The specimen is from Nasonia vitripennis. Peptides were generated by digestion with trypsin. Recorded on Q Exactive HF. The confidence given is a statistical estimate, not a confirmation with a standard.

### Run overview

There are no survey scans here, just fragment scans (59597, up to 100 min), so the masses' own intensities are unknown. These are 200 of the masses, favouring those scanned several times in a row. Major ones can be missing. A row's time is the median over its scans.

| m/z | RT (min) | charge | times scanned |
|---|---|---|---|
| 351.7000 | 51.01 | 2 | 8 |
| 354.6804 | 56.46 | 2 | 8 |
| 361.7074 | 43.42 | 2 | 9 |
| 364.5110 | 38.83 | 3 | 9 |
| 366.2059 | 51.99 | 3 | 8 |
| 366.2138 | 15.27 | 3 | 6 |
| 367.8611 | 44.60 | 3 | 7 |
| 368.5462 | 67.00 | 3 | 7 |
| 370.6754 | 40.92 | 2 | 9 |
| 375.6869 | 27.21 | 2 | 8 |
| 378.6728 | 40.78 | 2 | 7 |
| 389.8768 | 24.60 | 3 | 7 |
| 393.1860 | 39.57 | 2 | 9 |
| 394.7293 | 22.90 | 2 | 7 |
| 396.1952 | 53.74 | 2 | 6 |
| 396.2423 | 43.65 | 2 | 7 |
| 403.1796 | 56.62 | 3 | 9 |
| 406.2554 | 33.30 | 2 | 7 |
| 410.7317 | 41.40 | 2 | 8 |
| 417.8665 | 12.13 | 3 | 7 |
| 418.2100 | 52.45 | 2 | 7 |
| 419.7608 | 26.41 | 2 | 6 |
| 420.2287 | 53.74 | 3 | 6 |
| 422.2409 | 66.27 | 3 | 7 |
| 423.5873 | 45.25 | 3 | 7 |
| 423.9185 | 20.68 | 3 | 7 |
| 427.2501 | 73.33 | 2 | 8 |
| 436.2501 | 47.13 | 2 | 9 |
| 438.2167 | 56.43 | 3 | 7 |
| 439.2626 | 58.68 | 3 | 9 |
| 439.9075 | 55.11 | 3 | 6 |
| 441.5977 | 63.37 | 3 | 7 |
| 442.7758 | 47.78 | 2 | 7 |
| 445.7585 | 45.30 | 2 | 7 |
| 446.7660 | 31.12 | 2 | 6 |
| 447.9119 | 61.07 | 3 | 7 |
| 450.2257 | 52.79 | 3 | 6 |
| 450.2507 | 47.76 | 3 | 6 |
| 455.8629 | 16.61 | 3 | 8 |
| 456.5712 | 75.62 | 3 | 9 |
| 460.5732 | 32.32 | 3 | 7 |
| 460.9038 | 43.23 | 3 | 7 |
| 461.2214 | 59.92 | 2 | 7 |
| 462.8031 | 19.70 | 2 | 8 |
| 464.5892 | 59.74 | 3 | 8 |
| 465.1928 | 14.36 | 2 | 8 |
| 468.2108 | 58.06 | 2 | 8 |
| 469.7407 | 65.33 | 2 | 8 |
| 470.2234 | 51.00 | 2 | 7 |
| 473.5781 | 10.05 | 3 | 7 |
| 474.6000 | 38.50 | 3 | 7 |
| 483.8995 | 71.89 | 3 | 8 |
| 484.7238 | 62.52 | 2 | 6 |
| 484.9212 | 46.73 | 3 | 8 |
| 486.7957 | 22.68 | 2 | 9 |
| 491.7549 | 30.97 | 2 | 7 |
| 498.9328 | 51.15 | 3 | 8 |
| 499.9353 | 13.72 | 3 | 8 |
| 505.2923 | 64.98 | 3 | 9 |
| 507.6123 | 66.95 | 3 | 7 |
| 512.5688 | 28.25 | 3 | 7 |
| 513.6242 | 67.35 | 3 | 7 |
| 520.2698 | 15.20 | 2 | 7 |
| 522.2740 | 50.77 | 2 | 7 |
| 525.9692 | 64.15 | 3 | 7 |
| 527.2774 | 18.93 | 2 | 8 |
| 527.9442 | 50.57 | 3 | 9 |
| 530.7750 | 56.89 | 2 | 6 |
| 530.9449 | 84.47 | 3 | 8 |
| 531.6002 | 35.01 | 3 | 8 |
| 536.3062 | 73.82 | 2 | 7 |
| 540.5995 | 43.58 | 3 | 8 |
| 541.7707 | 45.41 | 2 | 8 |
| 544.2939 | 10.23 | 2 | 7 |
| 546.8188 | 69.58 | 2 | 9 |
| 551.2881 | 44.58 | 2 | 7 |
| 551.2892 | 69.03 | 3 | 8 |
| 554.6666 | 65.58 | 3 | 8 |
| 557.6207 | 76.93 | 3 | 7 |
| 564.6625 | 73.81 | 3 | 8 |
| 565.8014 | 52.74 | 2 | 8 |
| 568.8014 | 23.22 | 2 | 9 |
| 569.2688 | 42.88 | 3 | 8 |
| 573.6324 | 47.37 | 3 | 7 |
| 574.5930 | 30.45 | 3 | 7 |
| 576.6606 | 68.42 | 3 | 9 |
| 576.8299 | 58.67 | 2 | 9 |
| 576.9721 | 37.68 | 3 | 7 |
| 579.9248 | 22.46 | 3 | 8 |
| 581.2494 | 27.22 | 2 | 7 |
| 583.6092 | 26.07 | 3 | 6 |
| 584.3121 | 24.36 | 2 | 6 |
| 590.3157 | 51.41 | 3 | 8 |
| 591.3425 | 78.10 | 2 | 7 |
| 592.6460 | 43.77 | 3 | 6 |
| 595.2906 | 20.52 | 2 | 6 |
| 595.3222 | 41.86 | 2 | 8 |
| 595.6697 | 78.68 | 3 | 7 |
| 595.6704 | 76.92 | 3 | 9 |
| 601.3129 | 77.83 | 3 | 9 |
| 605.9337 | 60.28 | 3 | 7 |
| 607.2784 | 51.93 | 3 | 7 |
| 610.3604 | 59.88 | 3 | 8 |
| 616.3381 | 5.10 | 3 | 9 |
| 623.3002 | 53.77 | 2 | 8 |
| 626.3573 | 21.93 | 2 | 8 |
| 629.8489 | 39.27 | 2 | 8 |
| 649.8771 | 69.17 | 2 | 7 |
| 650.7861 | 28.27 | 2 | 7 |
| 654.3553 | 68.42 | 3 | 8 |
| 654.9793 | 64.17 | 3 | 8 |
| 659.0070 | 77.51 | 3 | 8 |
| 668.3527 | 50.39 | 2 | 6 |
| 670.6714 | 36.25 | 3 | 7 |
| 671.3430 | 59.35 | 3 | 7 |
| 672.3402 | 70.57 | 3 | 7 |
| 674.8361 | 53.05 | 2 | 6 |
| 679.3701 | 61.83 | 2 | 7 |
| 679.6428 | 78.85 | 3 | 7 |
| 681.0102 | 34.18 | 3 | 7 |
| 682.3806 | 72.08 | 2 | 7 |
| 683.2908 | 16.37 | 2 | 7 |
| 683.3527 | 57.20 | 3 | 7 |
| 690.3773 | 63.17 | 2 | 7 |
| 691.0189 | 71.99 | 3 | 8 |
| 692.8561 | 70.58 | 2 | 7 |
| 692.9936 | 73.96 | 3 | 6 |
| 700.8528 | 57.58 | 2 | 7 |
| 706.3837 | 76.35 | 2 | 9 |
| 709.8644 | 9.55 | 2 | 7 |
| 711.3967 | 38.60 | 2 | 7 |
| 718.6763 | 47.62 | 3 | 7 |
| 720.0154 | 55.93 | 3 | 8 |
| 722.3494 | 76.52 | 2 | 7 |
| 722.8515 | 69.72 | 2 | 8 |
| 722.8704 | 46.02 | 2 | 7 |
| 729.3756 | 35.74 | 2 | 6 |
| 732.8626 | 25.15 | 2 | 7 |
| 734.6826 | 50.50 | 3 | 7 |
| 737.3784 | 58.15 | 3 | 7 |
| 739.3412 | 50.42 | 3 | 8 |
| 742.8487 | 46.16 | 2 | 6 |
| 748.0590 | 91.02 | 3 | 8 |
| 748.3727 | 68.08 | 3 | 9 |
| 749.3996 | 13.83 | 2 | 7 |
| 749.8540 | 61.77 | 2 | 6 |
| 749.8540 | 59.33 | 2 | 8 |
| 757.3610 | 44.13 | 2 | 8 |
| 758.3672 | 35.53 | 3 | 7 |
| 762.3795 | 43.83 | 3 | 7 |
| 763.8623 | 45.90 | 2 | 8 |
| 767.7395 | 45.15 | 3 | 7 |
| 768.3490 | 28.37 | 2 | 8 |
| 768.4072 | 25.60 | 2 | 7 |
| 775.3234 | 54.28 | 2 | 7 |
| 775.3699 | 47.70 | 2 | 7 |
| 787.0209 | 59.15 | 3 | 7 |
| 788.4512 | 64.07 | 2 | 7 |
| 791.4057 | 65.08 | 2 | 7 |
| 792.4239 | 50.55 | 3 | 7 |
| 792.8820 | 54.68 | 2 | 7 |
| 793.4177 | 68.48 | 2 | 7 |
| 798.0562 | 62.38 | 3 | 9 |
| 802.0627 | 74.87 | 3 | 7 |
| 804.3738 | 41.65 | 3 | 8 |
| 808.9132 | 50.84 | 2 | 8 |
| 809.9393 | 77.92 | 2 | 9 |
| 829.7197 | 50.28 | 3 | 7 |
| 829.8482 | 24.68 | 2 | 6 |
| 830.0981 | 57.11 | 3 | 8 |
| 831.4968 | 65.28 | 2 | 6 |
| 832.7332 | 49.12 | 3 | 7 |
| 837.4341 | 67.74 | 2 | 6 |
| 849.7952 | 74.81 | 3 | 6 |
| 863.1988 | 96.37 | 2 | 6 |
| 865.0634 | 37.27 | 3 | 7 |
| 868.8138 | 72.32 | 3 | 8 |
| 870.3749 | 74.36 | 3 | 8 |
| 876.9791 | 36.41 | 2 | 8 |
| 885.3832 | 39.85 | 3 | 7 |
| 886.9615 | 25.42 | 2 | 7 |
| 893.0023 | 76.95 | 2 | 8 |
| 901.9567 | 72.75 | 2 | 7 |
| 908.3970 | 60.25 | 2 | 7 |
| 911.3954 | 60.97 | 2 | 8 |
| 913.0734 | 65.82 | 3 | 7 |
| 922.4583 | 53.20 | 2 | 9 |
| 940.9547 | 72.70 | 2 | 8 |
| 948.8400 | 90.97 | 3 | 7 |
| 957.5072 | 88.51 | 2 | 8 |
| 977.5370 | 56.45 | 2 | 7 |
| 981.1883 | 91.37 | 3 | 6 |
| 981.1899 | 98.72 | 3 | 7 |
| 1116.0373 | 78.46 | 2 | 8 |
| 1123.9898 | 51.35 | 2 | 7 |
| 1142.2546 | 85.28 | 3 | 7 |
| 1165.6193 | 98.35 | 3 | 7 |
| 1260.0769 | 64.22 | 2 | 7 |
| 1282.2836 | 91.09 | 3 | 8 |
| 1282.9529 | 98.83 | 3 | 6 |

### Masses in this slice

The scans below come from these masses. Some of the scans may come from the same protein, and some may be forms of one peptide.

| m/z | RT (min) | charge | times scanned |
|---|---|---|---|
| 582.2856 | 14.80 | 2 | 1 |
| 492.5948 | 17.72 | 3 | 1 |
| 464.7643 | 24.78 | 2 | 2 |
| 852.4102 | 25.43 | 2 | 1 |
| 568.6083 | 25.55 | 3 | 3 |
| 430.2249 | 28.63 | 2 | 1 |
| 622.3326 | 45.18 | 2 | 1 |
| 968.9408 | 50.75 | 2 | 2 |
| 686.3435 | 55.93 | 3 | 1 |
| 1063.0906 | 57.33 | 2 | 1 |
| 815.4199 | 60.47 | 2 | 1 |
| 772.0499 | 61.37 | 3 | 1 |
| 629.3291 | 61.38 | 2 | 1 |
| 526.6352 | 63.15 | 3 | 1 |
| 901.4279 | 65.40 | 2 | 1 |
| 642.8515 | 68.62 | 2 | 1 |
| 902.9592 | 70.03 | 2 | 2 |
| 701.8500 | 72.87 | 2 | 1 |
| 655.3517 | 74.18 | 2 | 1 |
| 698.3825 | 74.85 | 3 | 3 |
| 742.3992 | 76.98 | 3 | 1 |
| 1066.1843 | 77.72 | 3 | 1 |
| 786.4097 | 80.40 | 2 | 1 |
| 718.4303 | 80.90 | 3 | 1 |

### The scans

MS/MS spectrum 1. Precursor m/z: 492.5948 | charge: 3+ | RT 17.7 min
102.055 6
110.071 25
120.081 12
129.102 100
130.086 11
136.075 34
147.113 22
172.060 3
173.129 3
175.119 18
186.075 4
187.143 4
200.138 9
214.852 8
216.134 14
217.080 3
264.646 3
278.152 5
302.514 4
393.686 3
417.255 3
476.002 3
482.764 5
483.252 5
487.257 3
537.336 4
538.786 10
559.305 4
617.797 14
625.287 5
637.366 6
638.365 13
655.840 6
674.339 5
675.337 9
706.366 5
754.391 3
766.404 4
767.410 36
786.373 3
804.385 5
Fragment ions: {"y1": 175.119, "y3": 417.255, "y5": 675.337, "y6": 804.385, "y10 2+": 617.797, "y11 2+": 674.339, "b5": 559.305, "y4-H2O 2+": 264.646, "y6-H2O": 786.373, "y6-H2O 2+": 393.686, "E immonium": 102.055}
Possible sequences:
* KLSETLEEEKNR [99%]
Source protein: Cortactin-binding protein-2 N-terminal domain-containing protein (100119437, A0A7M7G882)

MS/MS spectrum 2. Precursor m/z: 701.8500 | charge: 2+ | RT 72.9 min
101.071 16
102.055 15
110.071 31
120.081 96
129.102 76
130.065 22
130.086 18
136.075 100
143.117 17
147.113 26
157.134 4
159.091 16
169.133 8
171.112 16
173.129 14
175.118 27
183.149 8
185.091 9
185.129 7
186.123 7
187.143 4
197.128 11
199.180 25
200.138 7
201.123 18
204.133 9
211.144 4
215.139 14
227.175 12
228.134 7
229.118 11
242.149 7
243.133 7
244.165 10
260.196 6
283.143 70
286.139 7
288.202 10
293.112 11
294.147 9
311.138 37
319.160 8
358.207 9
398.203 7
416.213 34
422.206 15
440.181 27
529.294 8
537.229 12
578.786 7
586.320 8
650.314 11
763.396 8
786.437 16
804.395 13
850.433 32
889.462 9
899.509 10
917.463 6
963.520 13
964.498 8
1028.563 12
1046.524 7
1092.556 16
Fragment ions: {"y1": 147.113, "y2": 294.147, "y4": 422.206, "y5": 537.229, "y6": 650.314, "y7": 763.396, "y8": 850.433, "y9": 963.520, "y10": 1092.556, "b2": 311.138, "b3": 440.181, "y1-H2O": 129.102, "y1-NH3": 130.086, "y4-CH4SO": 358.207, "y6-CH4SO": 586.320, "y8-CH4SO": 786.437, "y10-CH4SO": 1028.563, "a2": 283.143, "internal-IS-CO": 173.129, "internal-LI-CO": 199.180, "internal-IS": 201.123, "internal-EI-CO": 215.139, "internal-LI": 227.175, "internal-ID": 229.118, "internal-EI": 243.133, "internal-IDG": 286.139, "internal-YE": 293.112, "E immonium": 102.055, "F immonium": 120.081, "Y immonium": 136.075}
Possible sequences:
* FYEISLIDGAM(ox)K [99%]
Source protein: Vitellogenin domain-containing protein (A0A7M7G105)

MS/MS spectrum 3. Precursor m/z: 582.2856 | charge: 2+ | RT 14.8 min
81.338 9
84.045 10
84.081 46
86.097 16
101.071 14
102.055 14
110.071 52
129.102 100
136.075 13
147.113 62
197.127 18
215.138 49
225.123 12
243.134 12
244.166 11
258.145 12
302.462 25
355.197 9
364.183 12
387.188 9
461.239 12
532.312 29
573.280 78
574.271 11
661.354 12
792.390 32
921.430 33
Fragment ions: {"y1": 147.113, "y4": 532.312, "y5": 661.354, "y6": 792.390, "y7": 921.430, "b2": 243.134, "y1-H2O": 129.102, "y2-H2O": 258.145, "y3-NH3": 387.188, "b2-H2O": 225.123, "a1": 102.055, "a2": 215.138, "parent-H2O 2+": 573.280, "E-H2O immonium": 84.045, "K-NH3 immonium": 84.081, "L/I immonium": 86.097, "Q immonium": 101.071}
Possible sequences:
* ELEMEKQEK [95%]
Source protein: Cortactin-binding protein-2 N-terminal domain-containing protein (100119437, A0A7M7G882)

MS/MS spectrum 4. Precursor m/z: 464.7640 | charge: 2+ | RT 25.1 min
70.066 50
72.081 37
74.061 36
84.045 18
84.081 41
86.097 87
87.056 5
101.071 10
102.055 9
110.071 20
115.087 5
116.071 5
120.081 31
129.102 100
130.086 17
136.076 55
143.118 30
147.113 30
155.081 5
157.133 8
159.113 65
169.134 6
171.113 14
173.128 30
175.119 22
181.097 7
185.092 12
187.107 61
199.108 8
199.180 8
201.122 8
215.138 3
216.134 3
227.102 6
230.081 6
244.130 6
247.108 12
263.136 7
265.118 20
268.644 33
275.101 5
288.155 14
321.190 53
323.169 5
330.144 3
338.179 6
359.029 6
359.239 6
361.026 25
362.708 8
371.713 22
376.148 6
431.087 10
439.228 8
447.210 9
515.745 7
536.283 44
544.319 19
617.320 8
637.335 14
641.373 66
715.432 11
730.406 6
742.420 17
Fragment ions: {"y1": 175.119, "y3": 359.239, "y5": 544.319, "y6": 641.373, "y6 2+": 321.190, "y7": 742.420, "y7 2+": 371.713, "b2": 187.107, "b3": 288.155, "y7-H2O 2+": 362.708, "a2": 159.113, "P immonium": 70.066, "V immonium": 72.081, "T immonium": 74.061, "Q-NH3 immonium": 84.045, "L/I immonium": 86.097, "Q immonium": 101.071}
Possible sequences:
* SVTPGQALR [99%]
Source protein: Cortactin-binding protein-2 N-terminal domain-containing protein (100119437, A0A7M7G882)

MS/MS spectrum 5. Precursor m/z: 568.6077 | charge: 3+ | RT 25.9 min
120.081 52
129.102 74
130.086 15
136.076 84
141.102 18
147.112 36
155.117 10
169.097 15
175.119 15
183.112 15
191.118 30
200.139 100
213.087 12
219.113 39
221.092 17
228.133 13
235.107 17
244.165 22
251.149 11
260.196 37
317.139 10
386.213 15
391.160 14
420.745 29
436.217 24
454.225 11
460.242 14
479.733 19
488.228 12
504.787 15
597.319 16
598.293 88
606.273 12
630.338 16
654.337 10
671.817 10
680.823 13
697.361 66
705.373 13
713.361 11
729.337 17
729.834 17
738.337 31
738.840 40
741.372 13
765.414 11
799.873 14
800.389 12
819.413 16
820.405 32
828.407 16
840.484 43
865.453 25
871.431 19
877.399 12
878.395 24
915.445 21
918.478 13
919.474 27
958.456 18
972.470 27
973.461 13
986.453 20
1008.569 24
Fragment ions: {"y1": 147.112, "y5": 606.273, "y7": 871.431, "y7 2+": 436.217, "y8": 986.453, "y11 2+": 680.823, "y12 2+": 738.337, "b2": 228.133, "y1-H2O": 129.102, "y1-NH3": 130.086, "y10-H2O 2+": 598.293, "y11-H2O 2+": 671.817, "y12-H2O 2+": 729.337, "y12-NH3 2+": 729.834, "a2": 200.139, "internal-DFQ": 391.160, "F immonium": 120.081, "y12 2+ isotope": 738.840}
Possible sequences:
* NIDFQVDHKSENEK as its M+1 isotope [80%]
Source protein: Apolipophorins (100120378, A0A7M7G5E8), if the peptide is right

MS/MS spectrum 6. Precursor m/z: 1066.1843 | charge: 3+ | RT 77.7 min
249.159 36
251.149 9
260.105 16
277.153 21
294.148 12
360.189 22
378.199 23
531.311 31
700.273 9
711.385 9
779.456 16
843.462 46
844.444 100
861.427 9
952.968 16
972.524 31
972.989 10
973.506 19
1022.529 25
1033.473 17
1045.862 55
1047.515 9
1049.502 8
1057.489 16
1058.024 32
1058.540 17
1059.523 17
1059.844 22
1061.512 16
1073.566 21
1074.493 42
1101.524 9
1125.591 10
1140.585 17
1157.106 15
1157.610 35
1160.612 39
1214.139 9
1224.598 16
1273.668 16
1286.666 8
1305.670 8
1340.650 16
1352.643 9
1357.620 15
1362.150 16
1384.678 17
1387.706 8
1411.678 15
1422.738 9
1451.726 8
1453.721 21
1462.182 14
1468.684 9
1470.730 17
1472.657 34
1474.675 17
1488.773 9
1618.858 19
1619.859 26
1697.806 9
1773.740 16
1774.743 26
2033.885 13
Fragment ions: {"y5": 531.311, "y8": 844.444, "y9": 972.524, "y10": 1073.566, "y11": 1160.612, "y15 2+": 861.427, "b2": 260.105, "b9": 1074.493, "b11": 1357.620, "b12": 1472.657, "b14": 1773.740, "b16": 2033.885, "internal-PWDWD": 700.273, "b14 isotope": 1774.743}
Possible sequences:
* VC(cam)IEGERETPWDWDFLSTKPSEPSSIK as its M+3 isotope [90%]
Source protein: Vitellogenin domain-containing protein (A0A7M7G105)

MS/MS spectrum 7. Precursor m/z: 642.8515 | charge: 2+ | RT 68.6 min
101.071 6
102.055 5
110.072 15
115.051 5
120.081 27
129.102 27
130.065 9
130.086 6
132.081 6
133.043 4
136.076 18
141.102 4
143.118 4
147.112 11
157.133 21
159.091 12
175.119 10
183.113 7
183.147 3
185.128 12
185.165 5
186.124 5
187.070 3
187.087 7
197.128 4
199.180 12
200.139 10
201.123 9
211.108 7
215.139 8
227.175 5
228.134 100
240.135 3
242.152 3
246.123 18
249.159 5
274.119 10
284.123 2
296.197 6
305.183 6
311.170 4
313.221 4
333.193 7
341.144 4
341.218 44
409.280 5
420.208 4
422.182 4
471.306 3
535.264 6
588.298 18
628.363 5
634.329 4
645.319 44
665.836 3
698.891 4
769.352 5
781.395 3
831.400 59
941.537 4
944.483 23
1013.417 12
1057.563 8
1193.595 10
Fragment ions: {"y1": 147.112, "y3": 305.183, "y4": 420.208, "y6": 588.298, "y7": 645.319, "y8": 831.400, "y9": 944.483, "y10": 1057.563, "b2": 228.134, "b3": 341.218, "y1-H2O": 129.102, "y1-NH3": 130.086, "y2-NH3": 201.123, "b2-NH3": 211.108, "a2": 200.139, "a3": 313.221, "internal-AD": 187.070, "internal-II-CO": 199.180, "internal-II": 227.175, "internal-PAD": 284.123, "internal-GPAD": 341.144, "W immonium": 159.091}
Possible sequences:
* LNIIWGPADSAK [99%]
Source protein: Vitellogenin domain-containing protein (A0A7M7G105)

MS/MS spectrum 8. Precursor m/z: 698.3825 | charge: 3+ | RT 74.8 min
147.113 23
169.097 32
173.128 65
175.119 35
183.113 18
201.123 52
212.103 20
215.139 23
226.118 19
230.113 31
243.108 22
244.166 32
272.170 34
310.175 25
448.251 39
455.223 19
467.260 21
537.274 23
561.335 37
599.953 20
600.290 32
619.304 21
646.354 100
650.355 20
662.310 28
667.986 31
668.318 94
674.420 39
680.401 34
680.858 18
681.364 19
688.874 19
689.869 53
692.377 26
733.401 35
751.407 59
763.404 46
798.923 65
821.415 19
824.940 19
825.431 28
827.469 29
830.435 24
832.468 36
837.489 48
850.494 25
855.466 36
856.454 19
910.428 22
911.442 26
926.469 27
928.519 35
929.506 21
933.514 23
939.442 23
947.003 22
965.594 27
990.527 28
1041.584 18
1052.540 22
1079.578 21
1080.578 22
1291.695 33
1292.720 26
Fragment ions: {"y1": 147.113, "y2": 310.175, "y6": 680.401, "y7": 827.469, "y8": 928.519, "y9": 1041.584, "y17 2+": 947.003, "y18 2+": 990.527, "b2": 201.123, "b9": 939.442, "b10": 1052.540, "b2-H2O": 183.113, "a2": 173.128, "parent-H2O 3+": 692.377}
Possible sequences:
* ISSEVQHTGILTFGTLVYK [99%]
Source protein: Vitellogenin domain-containing protein (A0A7M7G105)

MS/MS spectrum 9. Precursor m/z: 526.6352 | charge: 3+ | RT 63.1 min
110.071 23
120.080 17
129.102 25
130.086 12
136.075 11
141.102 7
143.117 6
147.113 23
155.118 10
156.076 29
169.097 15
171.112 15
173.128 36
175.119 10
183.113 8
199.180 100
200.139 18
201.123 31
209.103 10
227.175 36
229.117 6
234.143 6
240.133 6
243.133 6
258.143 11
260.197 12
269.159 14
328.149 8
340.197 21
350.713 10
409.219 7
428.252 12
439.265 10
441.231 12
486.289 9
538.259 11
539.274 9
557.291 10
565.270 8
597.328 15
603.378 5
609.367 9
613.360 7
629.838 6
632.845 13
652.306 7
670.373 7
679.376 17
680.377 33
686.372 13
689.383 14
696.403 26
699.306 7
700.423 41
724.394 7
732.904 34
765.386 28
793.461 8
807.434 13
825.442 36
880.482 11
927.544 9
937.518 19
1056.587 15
Fragment ions: {"y1": 147.113, "y2": 260.197, "y5": 603.378, "y6": 700.423, "y6 2+": 350.713, "y8": 927.544, "y9": 1056.587, "y10 2+": 597.328, "y11 2+": 632.845, "y12 2+": 689.383, "y13 2+": 732.904, "b2": 201.123, "b7": 765.386, "y1-H2O": 129.102, "y1-NH3": 130.086, "y12-H2O 2+": 680.377, "y13-NH3 2+": 724.394, "b2-H2O": 183.113, "a2": 173.128, "internal-PTE": 328.149, "internal-SIAH": 409.219, "internal-LPTE": 441.231, "H immonium": 110.071}
Possible sequences:
* ISIAHENLPTELLK [99%]
Source protein: Vitellogenin domain-containing protein (A0A7M7G105)
Looks chimeric with: LLESGLVAIH/2 at m/z 526.31, with y1 156.076, b2 227.175, y2 269.159, y3 340.197, y4 439.265, y6 609.367, y7 696.403, y8 825.442

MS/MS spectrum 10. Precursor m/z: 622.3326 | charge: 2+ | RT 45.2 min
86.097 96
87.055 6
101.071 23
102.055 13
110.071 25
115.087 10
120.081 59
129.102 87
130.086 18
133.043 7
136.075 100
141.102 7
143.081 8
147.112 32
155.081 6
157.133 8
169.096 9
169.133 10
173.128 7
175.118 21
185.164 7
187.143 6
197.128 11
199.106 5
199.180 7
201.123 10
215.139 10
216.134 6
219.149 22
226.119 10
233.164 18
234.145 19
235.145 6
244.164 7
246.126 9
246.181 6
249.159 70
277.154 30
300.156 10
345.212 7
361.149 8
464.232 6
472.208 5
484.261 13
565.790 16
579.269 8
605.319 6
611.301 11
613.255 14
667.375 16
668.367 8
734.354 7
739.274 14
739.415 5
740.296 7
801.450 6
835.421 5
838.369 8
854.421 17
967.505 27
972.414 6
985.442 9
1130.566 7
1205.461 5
Fragment ions: {"y1": 147.112, "y2": 234.145, "y4": 464.232, "y5": 611.301, "y7": 854.421, "y8": 967.505, "y8 2+": 484.261, "y9": 1130.566, "y9 2+": 565.790, "b2": 277.154, "y1-H2O": 129.102, "y1-NH3": 130.086, "y2-H2O": 216.134, "a2": 249.159, "L/I immonium": 86.097, "E immonium": 102.055, "F immonium": 120.081, "Y immonium": 136.075}
Possible sequences:
* LYLDKFTESK [99%]
Source protein: Vitellogenin domain-containing protein (A0A7M7G105)

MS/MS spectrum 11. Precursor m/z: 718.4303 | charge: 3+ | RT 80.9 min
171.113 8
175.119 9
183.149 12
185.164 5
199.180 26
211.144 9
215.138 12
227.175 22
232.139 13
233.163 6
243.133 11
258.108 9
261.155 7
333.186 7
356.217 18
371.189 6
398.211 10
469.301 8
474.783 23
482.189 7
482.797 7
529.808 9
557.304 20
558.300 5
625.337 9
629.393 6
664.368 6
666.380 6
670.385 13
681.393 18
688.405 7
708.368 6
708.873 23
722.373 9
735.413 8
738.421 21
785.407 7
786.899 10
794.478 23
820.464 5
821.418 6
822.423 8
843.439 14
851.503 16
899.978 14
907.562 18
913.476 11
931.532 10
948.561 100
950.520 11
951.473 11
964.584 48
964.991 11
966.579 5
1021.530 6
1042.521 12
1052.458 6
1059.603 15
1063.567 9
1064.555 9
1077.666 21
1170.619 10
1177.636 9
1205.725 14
Fragment ions: {"y2": 261.155, "y3": 398.211, "y5": 625.337, "y6": 738.421, "y7": 851.503, "y8": 948.561, "y8 2+": 474.783, "b6": 681.393, "b7": 794.478, "b8": 907.562, "b9": 964.584, "b9 2+": 482.797, "b10": 1077.666, "b11": 1205.725, "y8-NH3": 931.532, "y9-NH3": 1059.603, "b6-NH3": 664.368, "internal-LG": 171.113, "internal-PL-CO": 183.149, "internal-PL": 211.144, "internal-PDVQLL": 666.380}
Possible sequences:
* KPDVQLLLGLQPLLNLHNK [99%]
Source protein: Vitellogenin domain-containing protein (A0A7M7G105)
Looks chimeric with: ILELIESSVKEGADLPLDGR/3 at m/z 718.73, with y1 175.119, b2 227.175, y2 232.139, b3 356.217, b4 469.301, y5 557.304, y6 670.385, y9 913.476, y10 1042.521

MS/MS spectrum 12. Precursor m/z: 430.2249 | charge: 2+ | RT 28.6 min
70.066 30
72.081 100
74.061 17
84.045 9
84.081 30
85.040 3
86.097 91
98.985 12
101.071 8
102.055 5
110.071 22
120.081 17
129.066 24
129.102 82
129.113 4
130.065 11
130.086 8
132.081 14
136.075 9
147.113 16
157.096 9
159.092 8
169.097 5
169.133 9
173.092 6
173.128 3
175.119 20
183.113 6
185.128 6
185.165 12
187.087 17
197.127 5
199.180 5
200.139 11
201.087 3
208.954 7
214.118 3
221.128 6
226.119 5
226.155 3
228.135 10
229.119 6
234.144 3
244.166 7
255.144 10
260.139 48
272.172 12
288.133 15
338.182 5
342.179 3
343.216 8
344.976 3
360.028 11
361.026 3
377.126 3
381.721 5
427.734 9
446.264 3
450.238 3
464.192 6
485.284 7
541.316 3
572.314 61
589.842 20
Fragment ions: {"y1": 175.119, "y2": 272.172, "y4": 485.284, "y5": 572.314, "b2": 288.133, "y2-NH3": 255.144, "a1": 74.061, "a2": 260.139, "P immonium": 70.066, "V immonium": 72.081, "R immonium": 129.113, "W immonium": 159.092}
Possible sequences:
* TWSNVPR [95%]
Source protein: Vitellogenin domain-containing protein (A0A7M7G105)

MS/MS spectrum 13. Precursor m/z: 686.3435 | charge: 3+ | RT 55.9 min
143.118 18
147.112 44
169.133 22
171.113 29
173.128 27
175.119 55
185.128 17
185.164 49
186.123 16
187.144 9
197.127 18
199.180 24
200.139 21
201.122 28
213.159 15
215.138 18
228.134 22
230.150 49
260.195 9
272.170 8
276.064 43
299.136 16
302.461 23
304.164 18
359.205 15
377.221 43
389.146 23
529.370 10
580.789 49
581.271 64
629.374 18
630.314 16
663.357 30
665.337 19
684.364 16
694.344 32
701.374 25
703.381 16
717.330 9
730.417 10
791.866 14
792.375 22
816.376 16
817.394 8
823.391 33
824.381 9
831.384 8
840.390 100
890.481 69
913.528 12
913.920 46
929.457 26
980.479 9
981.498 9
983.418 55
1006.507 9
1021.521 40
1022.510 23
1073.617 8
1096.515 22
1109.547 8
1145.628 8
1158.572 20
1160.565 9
Fragment ions: {"y1": 175.119, "y6": 663.357, "y9": 890.481, "y10": 1021.521, "y11": 1158.572, "y12 2+": 630.314, "y14 2+": 791.866, "y15 2+": 840.390, "y16 2+": 913.920, "b2": 230.150, "b3": 377.221, "y15-H2O 2+": 831.384, "b3-H2O": 359.205, "b15-H2O 2+": 823.391, "internal-GGI": 228.134}
Possible sequences:
* TKFPC(cam)YTHMGGIAAQFAR as its M+1 isotope [90%]
Source protein: Vitellogenin domain-containing protein (A0A7M7G105)

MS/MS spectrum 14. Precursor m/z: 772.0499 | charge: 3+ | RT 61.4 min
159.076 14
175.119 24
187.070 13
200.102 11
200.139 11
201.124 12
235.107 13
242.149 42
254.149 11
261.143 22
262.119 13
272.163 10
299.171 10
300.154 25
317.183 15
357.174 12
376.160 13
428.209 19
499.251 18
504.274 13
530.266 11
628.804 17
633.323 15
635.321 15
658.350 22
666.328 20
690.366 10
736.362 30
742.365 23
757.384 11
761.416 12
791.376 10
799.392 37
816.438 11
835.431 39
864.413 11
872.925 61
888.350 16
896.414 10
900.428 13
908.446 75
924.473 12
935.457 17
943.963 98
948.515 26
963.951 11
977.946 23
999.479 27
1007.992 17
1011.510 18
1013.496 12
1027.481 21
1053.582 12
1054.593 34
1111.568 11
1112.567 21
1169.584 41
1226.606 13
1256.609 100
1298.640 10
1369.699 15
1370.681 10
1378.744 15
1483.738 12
Fragment ions: {"y1": 175.119, "y4": 504.274, "y5": 633.323, "y6": 761.416, "y7": 924.473, "y8": 1011.510, "y9": 1112.567, "y10": 1169.584, "y11": 1256.609, "y11 2+": 628.804, "y12": 1369.699, "y13": 1483.738, "y13 2+": 742.365, "y14 2+": 799.392, "y15 2+": 872.925, "y16 2+": 908.446, "y17 2+": 943.963, "y18 2+": 1007.992, "b2": 187.070, "b3": 300.154, "b4": 428.209, "b5": 499.251, "y15-NH3 2+": 864.413, "y17-NH3 2+": 935.457, "y18-NH3 2+": 999.479, "a2": 159.076, "a3": 272.163, "internal-QA": 200.102, "internal-IS": 201.124, "internal-LQ": 242.149, "internal-FN": 262.119, "internal-DLQ": 357.174, "internal-FNN": 376.160}
Possible sequences:
* ADLQAAFNNISGTSYKEETVR [99%]
Source protein: Vitellogenin domain-containing protein (A0A7M7G105)
Looks chimeric with: TGSADYIVTGAWSSK/2 at m/z 771.88, with y7 736.362, y8 835.431, y9 948.515, y11 1226.606

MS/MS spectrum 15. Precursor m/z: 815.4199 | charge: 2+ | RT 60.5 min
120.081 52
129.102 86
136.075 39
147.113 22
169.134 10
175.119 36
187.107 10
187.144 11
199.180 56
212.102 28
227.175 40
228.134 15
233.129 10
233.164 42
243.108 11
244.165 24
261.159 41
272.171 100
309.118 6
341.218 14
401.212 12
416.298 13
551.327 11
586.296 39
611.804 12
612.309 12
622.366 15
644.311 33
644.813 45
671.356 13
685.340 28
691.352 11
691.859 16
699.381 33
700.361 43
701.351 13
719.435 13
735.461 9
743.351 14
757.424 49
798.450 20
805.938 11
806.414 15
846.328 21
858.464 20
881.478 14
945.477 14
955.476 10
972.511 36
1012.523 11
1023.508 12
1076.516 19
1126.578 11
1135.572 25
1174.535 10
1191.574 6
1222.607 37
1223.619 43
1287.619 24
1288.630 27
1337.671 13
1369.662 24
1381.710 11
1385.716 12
Fragment ions: {"y1": 175.119, "y3": 416.298, "y6": 757.424, "y7": 858.464, "y8": 972.511, "y9": 1135.572, "y10": 1222.607, "y10 2+": 611.804, "y11": 1369.662, "y11 2+": 685.340, "b2": 261.159, "y8-NH3": 955.476, "a2": 233.164, "parent-H2O 2+": 806.414, "F immonium": 120.081, "Y immonium": 136.075, "y10 2+ isotope": 612.309, "y10 isotope": 1223.619}
Possible sequences:
* LFFSYNTPEDKLR [99%]
Source protein: Vitellogenin domain-containing protein (A0A7M7G105)
Looks chimeric with: LINPNMM(ox)VLGQEPR/2 at m/z 814.42, with b2 227.175, y2 272.171, b3 341.218, y3 401.212, y5 586.296, y6 699.381, y7 798.450, y8 945.477, y9 1076.516, y11 1287.619

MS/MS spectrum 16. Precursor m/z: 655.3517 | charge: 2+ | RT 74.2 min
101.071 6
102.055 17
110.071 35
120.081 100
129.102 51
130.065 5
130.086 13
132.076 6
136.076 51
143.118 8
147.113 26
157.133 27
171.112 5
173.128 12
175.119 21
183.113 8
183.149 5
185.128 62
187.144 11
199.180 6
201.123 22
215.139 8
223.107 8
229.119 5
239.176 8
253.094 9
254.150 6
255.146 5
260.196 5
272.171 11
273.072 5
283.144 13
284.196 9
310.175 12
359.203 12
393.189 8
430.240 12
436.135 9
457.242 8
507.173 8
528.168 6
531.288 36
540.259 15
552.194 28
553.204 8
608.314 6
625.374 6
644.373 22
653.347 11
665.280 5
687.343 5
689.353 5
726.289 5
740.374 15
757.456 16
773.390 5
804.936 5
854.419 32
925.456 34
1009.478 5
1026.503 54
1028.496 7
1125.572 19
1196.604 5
Fragment ions: {"y1": 175.119, "y3": 393.189, "y4": 540.259, "y5": 653.347, "y6": 740.374, "y7": 854.419, "y8": 925.456, "y9": 1026.503, "y10": 1125.572, "y11": 1196.604, "b2": 185.128, "b3": 284.196, "y9-NH3": 1009.478, "a2": 157.133, "internal-AV-CO": 143.118, "internal-AV": 171.112, "internal-VT-CO": 173.128, "internal-VT-H2O": 183.113, "internal-VT": 201.123, "F immonium": 120.081}
Possible sequences:
* LAVTANSLFSMR [99%]
Source protein: Vitellogenin domain-containing protein (A0A7M7G105)

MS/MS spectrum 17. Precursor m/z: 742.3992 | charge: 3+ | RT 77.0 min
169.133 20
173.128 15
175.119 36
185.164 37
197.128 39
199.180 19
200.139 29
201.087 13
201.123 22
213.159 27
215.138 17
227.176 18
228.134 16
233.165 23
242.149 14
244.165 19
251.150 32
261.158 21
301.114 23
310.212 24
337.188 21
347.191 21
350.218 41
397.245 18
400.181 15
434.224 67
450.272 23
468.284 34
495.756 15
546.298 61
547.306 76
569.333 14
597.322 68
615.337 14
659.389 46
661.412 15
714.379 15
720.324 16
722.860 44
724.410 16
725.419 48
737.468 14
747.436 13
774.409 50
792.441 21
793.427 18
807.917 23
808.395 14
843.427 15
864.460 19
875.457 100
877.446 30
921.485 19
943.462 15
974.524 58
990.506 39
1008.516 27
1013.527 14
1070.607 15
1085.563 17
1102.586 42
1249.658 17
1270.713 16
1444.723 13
Fragment ions: {"y1": 175.119, "y5": 546.298, "y6": 659.389, "y7": 774.409, "y8": 875.457, "y9": 974.524, "y10": 1102.586, "b2": 251.150, "b3": 350.218, "b7": 792.441, "b8": 921.485, "b9": 1008.516, "b11": 1249.658, "y10-NH3": 1085.563, "b9-H2O": 990.506, "b9-H2O 2+": 495.756, "internal-VPL": 310.212, "y5 isotope": 547.306}
Possible sequences:
* IHVPLTMESIQVTDLGTNVR as its M+2 isotope [99%]
Source protein: Vitellogenin domain-containing protein (A0A7M7G105)

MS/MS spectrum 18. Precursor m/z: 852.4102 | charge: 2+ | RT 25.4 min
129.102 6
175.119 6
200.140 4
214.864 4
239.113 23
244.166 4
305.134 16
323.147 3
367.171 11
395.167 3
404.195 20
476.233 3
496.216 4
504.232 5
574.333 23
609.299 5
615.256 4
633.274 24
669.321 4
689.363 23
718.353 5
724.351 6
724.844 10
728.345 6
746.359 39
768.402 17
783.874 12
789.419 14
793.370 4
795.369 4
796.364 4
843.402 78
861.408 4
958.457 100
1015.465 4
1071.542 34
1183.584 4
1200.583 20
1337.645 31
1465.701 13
Fragment ions: {"y1": 175.119, "y5": 574.333, "y6": 689.363, "y8": 861.408, "y9": 958.457, "y10": 1071.542, "y11": 1200.583, "y12": 1337.645, "y12 2+": 669.321, "y13": 1465.701, "y14 2+": 783.874, "b2": 239.113, "b3": 367.171, "b4": 504.232, "b5": 633.274, "b6": 746.359, "b7": 843.402, "b9": 1015.465, "y13-H2O 2+": 724.351, "y13-NH3 2+": 724.844, "b5-H2O": 615.256, "b6-H2O": 728.345, "a4": 476.233, "internal-QHE": 395.167, "internal-TQHE": 496.216}
Possible sequences:
* HTQHELPGDDLTQGR [99%]
Source protein: Vitellogenin domain-containing protein (A0A7M7G105)

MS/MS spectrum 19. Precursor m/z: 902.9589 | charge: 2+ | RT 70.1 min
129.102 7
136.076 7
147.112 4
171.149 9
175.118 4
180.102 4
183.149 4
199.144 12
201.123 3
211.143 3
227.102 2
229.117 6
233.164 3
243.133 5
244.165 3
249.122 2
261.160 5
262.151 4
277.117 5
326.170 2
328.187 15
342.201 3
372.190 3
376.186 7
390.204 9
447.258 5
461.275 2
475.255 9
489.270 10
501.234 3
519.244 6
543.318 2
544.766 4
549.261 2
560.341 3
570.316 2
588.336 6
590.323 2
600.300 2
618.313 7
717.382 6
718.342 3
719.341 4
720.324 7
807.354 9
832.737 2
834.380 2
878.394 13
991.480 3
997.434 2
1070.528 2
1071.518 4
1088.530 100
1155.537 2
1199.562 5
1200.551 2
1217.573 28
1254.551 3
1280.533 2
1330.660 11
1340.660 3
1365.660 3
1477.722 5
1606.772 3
Fragment ions: {"y1": 175.118, "y2": 262.151, "y5": 549.261, "y7": 720.324, "y8": 807.354, "y9": 878.394, "y10": 991.480, "y11": 1088.530, "y11 2+": 544.766, "y12": 1217.573, "y13": 1330.660, "y14": 1477.722, "y15": 1606.772, "b2": 199.144, "b3": 328.187, "b4": 475.255, "b5": 588.336, "b6": 717.382, "y11-H2O": 1070.528, "y11-NH3": 1071.518, "y12-H2O": 1199.562, "y12-NH3": 1200.551, "a2": 171.149, "a4": 447.258, "a5": 560.341, "internal-PI-CO": 183.149, "internal-VE-CO": 201.123, "internal-PI": 211.143, "internal-EP": 227.102, "internal-VE": 229.117, "internal-FL-CO": 233.164, "internal-LE": 243.133, "internal-EF-CO": 249.122, "internal-FL": 261.160, "internal-EF": 277.117, "internal-EFL-H2O": 372.190, "internal-VEF": 376.186, "internal-EFL": 390.204, "internal-VEFL": 489.270, "internal-EFLE": 519.244}
Possible sequences:
* VVEFLEPIASGNSAESR [99%]
Source protein: Vitellogenin domain-containing protein (A0A7M7G105)

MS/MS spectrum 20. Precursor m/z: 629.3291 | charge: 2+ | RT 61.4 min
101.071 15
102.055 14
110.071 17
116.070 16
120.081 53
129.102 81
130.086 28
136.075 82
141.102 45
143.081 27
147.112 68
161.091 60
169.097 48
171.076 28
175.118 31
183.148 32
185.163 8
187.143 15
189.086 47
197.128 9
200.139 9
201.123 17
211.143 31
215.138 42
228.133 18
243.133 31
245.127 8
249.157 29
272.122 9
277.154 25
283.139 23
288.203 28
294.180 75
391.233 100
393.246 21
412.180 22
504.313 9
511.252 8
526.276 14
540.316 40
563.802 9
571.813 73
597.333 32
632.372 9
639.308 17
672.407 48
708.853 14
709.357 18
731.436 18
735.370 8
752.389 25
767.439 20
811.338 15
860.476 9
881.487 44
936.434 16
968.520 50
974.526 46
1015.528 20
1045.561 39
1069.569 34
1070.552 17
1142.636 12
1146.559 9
Fragment ions: {"y1": 147.112, "y2": 294.180, "y3": 393.246, "y4": 540.316, "y6": 767.439, "y7": 881.487, "y8": 968.520, "y9": 1069.569, "b2": 189.086, "y1-H2O": 129.102, "y1-NH3": 130.086, "y2-NH3": 277.154, "y9-H2O 2+": 526.276, "b2-H2O": 171.076, "b3-H2O": 272.122, "a2": 161.091, "F immonium": 120.081}
Possible sequences:
* TSTSNNIFVFK [99%]
Source protein: Vitellogenin domain-containing protein (A0A7M7G105)
Looks chimeric with: IPANEVQIPFK/2 at m/z 628.36, with b2 211.143, y3 391.233, y5 632.372, b7 752.389, y8 974.526, y9 1045.561

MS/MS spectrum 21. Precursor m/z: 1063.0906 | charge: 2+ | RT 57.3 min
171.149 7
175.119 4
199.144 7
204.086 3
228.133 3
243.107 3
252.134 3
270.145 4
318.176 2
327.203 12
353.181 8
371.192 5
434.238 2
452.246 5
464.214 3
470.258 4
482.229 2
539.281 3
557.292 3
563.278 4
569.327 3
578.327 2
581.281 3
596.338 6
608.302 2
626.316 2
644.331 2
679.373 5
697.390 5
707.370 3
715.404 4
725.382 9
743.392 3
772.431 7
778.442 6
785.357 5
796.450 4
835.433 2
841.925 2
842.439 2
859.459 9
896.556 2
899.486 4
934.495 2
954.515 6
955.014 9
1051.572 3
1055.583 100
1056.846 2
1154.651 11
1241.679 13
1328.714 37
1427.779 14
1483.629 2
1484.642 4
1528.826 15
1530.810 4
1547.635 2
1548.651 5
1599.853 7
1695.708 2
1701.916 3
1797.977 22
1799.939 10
Fragment ions: {"y1": 175.119, "y7": 715.404, "y8": 772.431, "y9": 859.459, "y11": 1055.583, "y12": 1154.651, "y13": 1241.679, "y14": 1328.714, "y15": 1427.779, "y16": 1528.826, "y17": 1599.853, "y19": 1797.977, "y19 2+": 899.486, "b2": 199.144, "b3": 327.203, "b6": 596.338, "b7": 697.390, "b8": 796.450, "y9-NH3": 842.439, "y20-H2O 2+": 954.515, "y20-NH3 2+": 955.014, "b6-H2O": 578.327, "b7-H2O": 679.373, "b8-H2O": 778.442, "b11-H2O": 1051.572, "a2": 171.149, "internal-VQ": 228.133, "internal-PTA-H2O": 252.134, "internal-PTA": 270.145, "internal-PTAT": 371.192, "internal-PTATV": 470.258, "internal-PVSGPT": 539.281, "internal-PTATVS": 557.292}
Possible sequences:
* VVQPTATVSSVPVSGPTTGIAR as its M+1 isotope [99%]
Source protein: Cortactin-binding protein-2 N-terminal domain-containing protein (100119437, A0A7M7G882)

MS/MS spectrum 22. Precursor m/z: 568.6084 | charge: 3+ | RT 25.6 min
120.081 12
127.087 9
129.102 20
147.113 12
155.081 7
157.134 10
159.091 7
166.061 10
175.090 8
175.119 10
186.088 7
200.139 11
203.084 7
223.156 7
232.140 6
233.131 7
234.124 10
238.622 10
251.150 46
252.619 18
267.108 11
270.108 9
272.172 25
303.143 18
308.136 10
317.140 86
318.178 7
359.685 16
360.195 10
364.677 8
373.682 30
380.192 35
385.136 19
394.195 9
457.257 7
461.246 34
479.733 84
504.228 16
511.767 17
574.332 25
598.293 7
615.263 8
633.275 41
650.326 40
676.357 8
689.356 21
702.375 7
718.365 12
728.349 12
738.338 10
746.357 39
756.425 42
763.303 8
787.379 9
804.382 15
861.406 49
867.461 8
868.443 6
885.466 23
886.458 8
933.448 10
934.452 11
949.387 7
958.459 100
The same neutral mass as scan 18, in a different charge state and at about the same time. The peaks in common include that scan's b4, b5, b6, y1, y5, y6, y8 and y9.
Fragment ions: {"y1": 175.119, "y2": 232.140, "y3": 360.195, "y4": 461.246, "y5": 574.332, "y6": 689.356, "y7": 804.382, "y8": 861.406, "y9": 958.459, "y9 2+": 479.733, "b4": 504.228, "b4 2+": 252.619, "b5": 633.275, "b5 2+": 317.140, "b6": 746.357, "b6 2+": 373.682, "b5-H2O": 615.263, "b5-H2O 2+": 308.136, "b6-H2O": 728.349, "b6-H2O 2+": 364.677, "a6": 718.365, "internal-PG-CO": 127.087, "internal-PG": 155.081, "internal-QG": 186.088, "internal-HE": 267.108, "internal-PGD": 270.108, "internal-HEL": 380.192, "internal-PGDD": 385.136}
Possible sequences:
* HTQHELPGDDLTQGR [99%]
Source protein: Vitellogenin domain-containing protein (A0A7M7G105)

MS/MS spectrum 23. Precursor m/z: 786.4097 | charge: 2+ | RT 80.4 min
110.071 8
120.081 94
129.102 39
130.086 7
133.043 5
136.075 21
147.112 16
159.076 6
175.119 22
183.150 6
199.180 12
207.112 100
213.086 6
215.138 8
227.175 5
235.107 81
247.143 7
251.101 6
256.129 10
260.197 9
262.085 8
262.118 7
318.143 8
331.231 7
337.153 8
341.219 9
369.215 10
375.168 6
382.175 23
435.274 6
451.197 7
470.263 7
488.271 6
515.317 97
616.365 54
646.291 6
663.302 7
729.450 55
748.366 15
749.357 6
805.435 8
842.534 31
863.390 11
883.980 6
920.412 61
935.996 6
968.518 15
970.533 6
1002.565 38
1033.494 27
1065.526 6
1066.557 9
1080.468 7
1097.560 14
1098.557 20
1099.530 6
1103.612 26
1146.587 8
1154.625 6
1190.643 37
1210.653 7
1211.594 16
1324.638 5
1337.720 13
Fragment ions: {"y1": 147.112, "y2": 260.197, "y3": 331.231, "y5": 515.317, "y6": 616.365, "y7": 729.450, "y8": 842.534, "y9": 1002.565, "y10": 1103.612, "y11": 1190.643, "y12": 1337.720, "b2": 235.107, "b3": 382.175, "y1-H2O": 129.102, "y1-NH3": 130.086, "b4-H2O": 451.197, "a2": 207.112, "internal-SA": 159.076, "internal-IL-CO": 199.180, "internal-LT": 215.138, "internal-IL": 227.175, "internal-PSA": 256.129, "internal-TC(cam)": 262.085, "internal-PSAI": 369.215, "internal-TC(cam)I": 375.168, "F immonium": 120.081, "C(cam) immonium": 133.043}
Possible sequences:
* SFFSTC(cam)ILTPSAIK [99%]
Source protein: Vitellogenin domain-containing protein (A0A7M7G105)

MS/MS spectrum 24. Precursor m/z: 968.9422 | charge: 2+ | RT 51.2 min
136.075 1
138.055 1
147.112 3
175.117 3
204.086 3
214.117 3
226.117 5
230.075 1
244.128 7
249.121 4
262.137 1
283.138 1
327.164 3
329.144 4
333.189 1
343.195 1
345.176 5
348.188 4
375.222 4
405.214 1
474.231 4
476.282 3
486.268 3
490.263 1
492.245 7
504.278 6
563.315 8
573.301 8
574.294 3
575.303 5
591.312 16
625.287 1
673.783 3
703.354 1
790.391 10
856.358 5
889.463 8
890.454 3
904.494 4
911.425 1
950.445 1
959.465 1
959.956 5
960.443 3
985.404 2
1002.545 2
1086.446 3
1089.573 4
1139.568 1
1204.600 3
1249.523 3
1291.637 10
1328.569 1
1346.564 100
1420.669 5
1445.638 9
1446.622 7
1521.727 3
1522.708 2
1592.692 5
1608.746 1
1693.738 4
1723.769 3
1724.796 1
Fragment ions: {"y1": 175.117, "y3": 333.189, "y5": 625.287, "y7": 856.358, "y8": 985.404, "y9": 1086.446, "y10": 1249.523, "y11": 1346.564, "y11 2+": 673.783, "y12": 1445.638, "y13": 1592.692, "y14": 1693.738, "y15 2+": 911.425, "b2": 244.128, "b3": 345.176, "b4": 492.245, "b5": 591.312, "y11-H2O": 1328.569, "b2-H2O": 226.117, "b3-H2O": 327.164, "b4-H2O": 474.231, "b5-H2O": 573.301, "b5-NH3": 574.294, "a5": 563.315, "parent-NH3 2+": 960.443, "internal-TF": 249.121, "internal-TFV": 348.188, "internal-KTFV": 476.282, "Y immonium": 136.075}
Possible sequences:
* DKTFVPYTEAC(cam)YEASR [99%]
Source protein: Vitellogenin domain-containing protein (A0A7M7G105)

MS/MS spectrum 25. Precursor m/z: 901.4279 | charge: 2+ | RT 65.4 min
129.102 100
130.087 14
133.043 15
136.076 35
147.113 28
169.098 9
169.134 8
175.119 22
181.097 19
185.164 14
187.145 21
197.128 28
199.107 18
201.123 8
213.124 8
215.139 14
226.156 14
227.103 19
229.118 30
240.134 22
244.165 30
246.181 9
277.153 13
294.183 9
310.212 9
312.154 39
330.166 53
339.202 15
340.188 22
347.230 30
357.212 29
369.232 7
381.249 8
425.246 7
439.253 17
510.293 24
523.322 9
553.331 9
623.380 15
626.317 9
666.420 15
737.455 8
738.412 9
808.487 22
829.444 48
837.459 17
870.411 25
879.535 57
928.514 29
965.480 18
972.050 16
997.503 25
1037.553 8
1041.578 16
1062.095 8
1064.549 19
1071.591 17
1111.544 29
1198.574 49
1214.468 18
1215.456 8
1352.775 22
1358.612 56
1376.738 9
Fragment ions: {"y1": 147.113, "y2": 246.181, "y3": 347.230, "y4": 510.293, "y5": 623.380, "y6": 738.412, "y7": 837.459, "y8": 997.503, "y9": 1111.544, "y10": 1198.574, "y11": 1358.612, "b2": 229.118, "b3": 330.166, "y1-H2O": 129.102, "y1-NH3": 130.087, "b3-H2O": 312.154, "b4-H2O": 425.246, "a2": 201.123, "C(cam) immonium": 133.043, "Y immonium": 136.076}
Possible sequences:
* LDTLC(cam)SNC(cam)VDLYTVK as its M+1 isotope [99%]
Source protein: Vitellogenin domain-containing protein (A0A7M7G105)

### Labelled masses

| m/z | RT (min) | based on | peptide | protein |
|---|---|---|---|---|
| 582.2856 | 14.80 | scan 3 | ELEMEKQEK | Cortactin-binding protein-2 N-terminal domain-containing protein (A0A7M7G882) |
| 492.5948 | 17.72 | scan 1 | KLSETLEEEKNR | Cortactin-binding protein-2 N-terminal domain-containing protein (A0A7M7G882) |
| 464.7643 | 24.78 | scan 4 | SVTPGQALR | Cortactin-binding protein-2 N-terminal domain-containing protein (A0A7M7G882) |
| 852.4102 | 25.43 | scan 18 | HTQHELPGDDLTQGR | Vitellogenin domain-containing protein (A0A7M7G105) |
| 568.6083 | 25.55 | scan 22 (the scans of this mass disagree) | HTQHELPGDDLTQGR | Vitellogenin domain-containing protein (A0A7M7G105) |
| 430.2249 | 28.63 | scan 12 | TWSNVPR | Vitellogenin domain-containing protein (A0A7M7G105) |
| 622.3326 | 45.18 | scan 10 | LYLDKFTESK | Vitellogenin domain-containing protein (A0A7M7G105) |
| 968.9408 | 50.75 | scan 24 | DKTFVPYTEAC(cam)YEASR | Vitellogenin domain-containing protein (A0A7M7G105) |
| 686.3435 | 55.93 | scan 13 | TKFPC(cam)YTHMGGIAAQFAR as its M+1 isotope | Vitellogenin domain-containing protein (A0A7M7G105) |
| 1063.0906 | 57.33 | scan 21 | VVQPTATVSSVPVSGPTTGIAR as its M+1 isotope | Cortactin-binding protein-2 N-terminal domain-containing protein (A0A7M7G882) |
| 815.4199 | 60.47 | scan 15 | LFFSYNTPEDKLR | Vitellogenin domain-containing protein (A0A7M7G105) |
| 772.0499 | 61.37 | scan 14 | ADLQAAFNNISGTSYKEETVR | Vitellogenin domain-containing protein (A0A7M7G105) |
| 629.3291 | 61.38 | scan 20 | TSTSNNIFVFK | Vitellogenin domain-containing protein (A0A7M7G105) |
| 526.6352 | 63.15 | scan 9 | ISIAHENLPTELLK | Vitellogenin domain-containing protein (A0A7M7G105) |
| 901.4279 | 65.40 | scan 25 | LDTLC(cam)SNC(cam)VDLYTVK as its M+1 isotope | Vitellogenin domain-containing protein (A0A7M7G105) |
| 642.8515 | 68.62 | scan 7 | LNIIWGPADSAK | Vitellogenin domain-containing protein (A0A7M7G105) |
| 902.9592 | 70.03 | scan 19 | VVEFLEPIASGNSAESR | Vitellogenin domain-containing protein (A0A7M7G105) |
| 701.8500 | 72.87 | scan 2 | FYEISLIDGAM(ox)K | Vitellogenin domain-containing protein (A0A7M7G105) |
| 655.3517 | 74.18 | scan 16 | LAVTANSLFSMR | Vitellogenin domain-containing protein (A0A7M7G105) |
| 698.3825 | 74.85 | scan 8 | ISSEVQHTGILTFGTLVYK | Vitellogenin domain-containing protein (A0A7M7G105) |
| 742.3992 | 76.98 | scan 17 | IHVPLTMESIQVTDLGTNVR as its M+2 isotope | Vitellogenin domain-containing protein (A0A7M7G105) |
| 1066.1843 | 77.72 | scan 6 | VC(cam)IEGERETPWDWDFLSTKPSEPSSIK as its M+3 isotope | Vitellogenin domain-containing protein (A0A7M7G105) |
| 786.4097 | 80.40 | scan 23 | SFFSTC(cam)ILTPSAIK | Vitellogenin domain-containing protein (A0A7M7G105) |
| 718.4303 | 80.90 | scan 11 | KPDVQLLLGLQPLLNLHNK | Vitellogenin domain-containing protein (A0A7M7G105) |

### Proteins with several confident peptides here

- Scans 1, 3, 4 and 21: 4 peptides of Cortactin-binding protein-2 N-terminal domain-containing protein (100119437, A0A7M7G882). These scans cover residues 199-207, 216-227 and 387-417 of its 560 residues.
- Scans 2, 6, 7, 8, 9, 10, 11, 12, 13, 14, 15, 16, 17, 18, 19, 20, 22, 23, 24 and 25: 19 peptides of Vitellogenin domain-containing protein (A0A7M7G105). These scans cover residues 213-219, 237-248, 299-313, 366-386, 432-469, 486-495, 515-531, 616-633, 792-823, 884-896, 918-932, 938-948, 1091-1129, 1169-1184, 1194-1207 and 1284-1297 of its 1436 residues.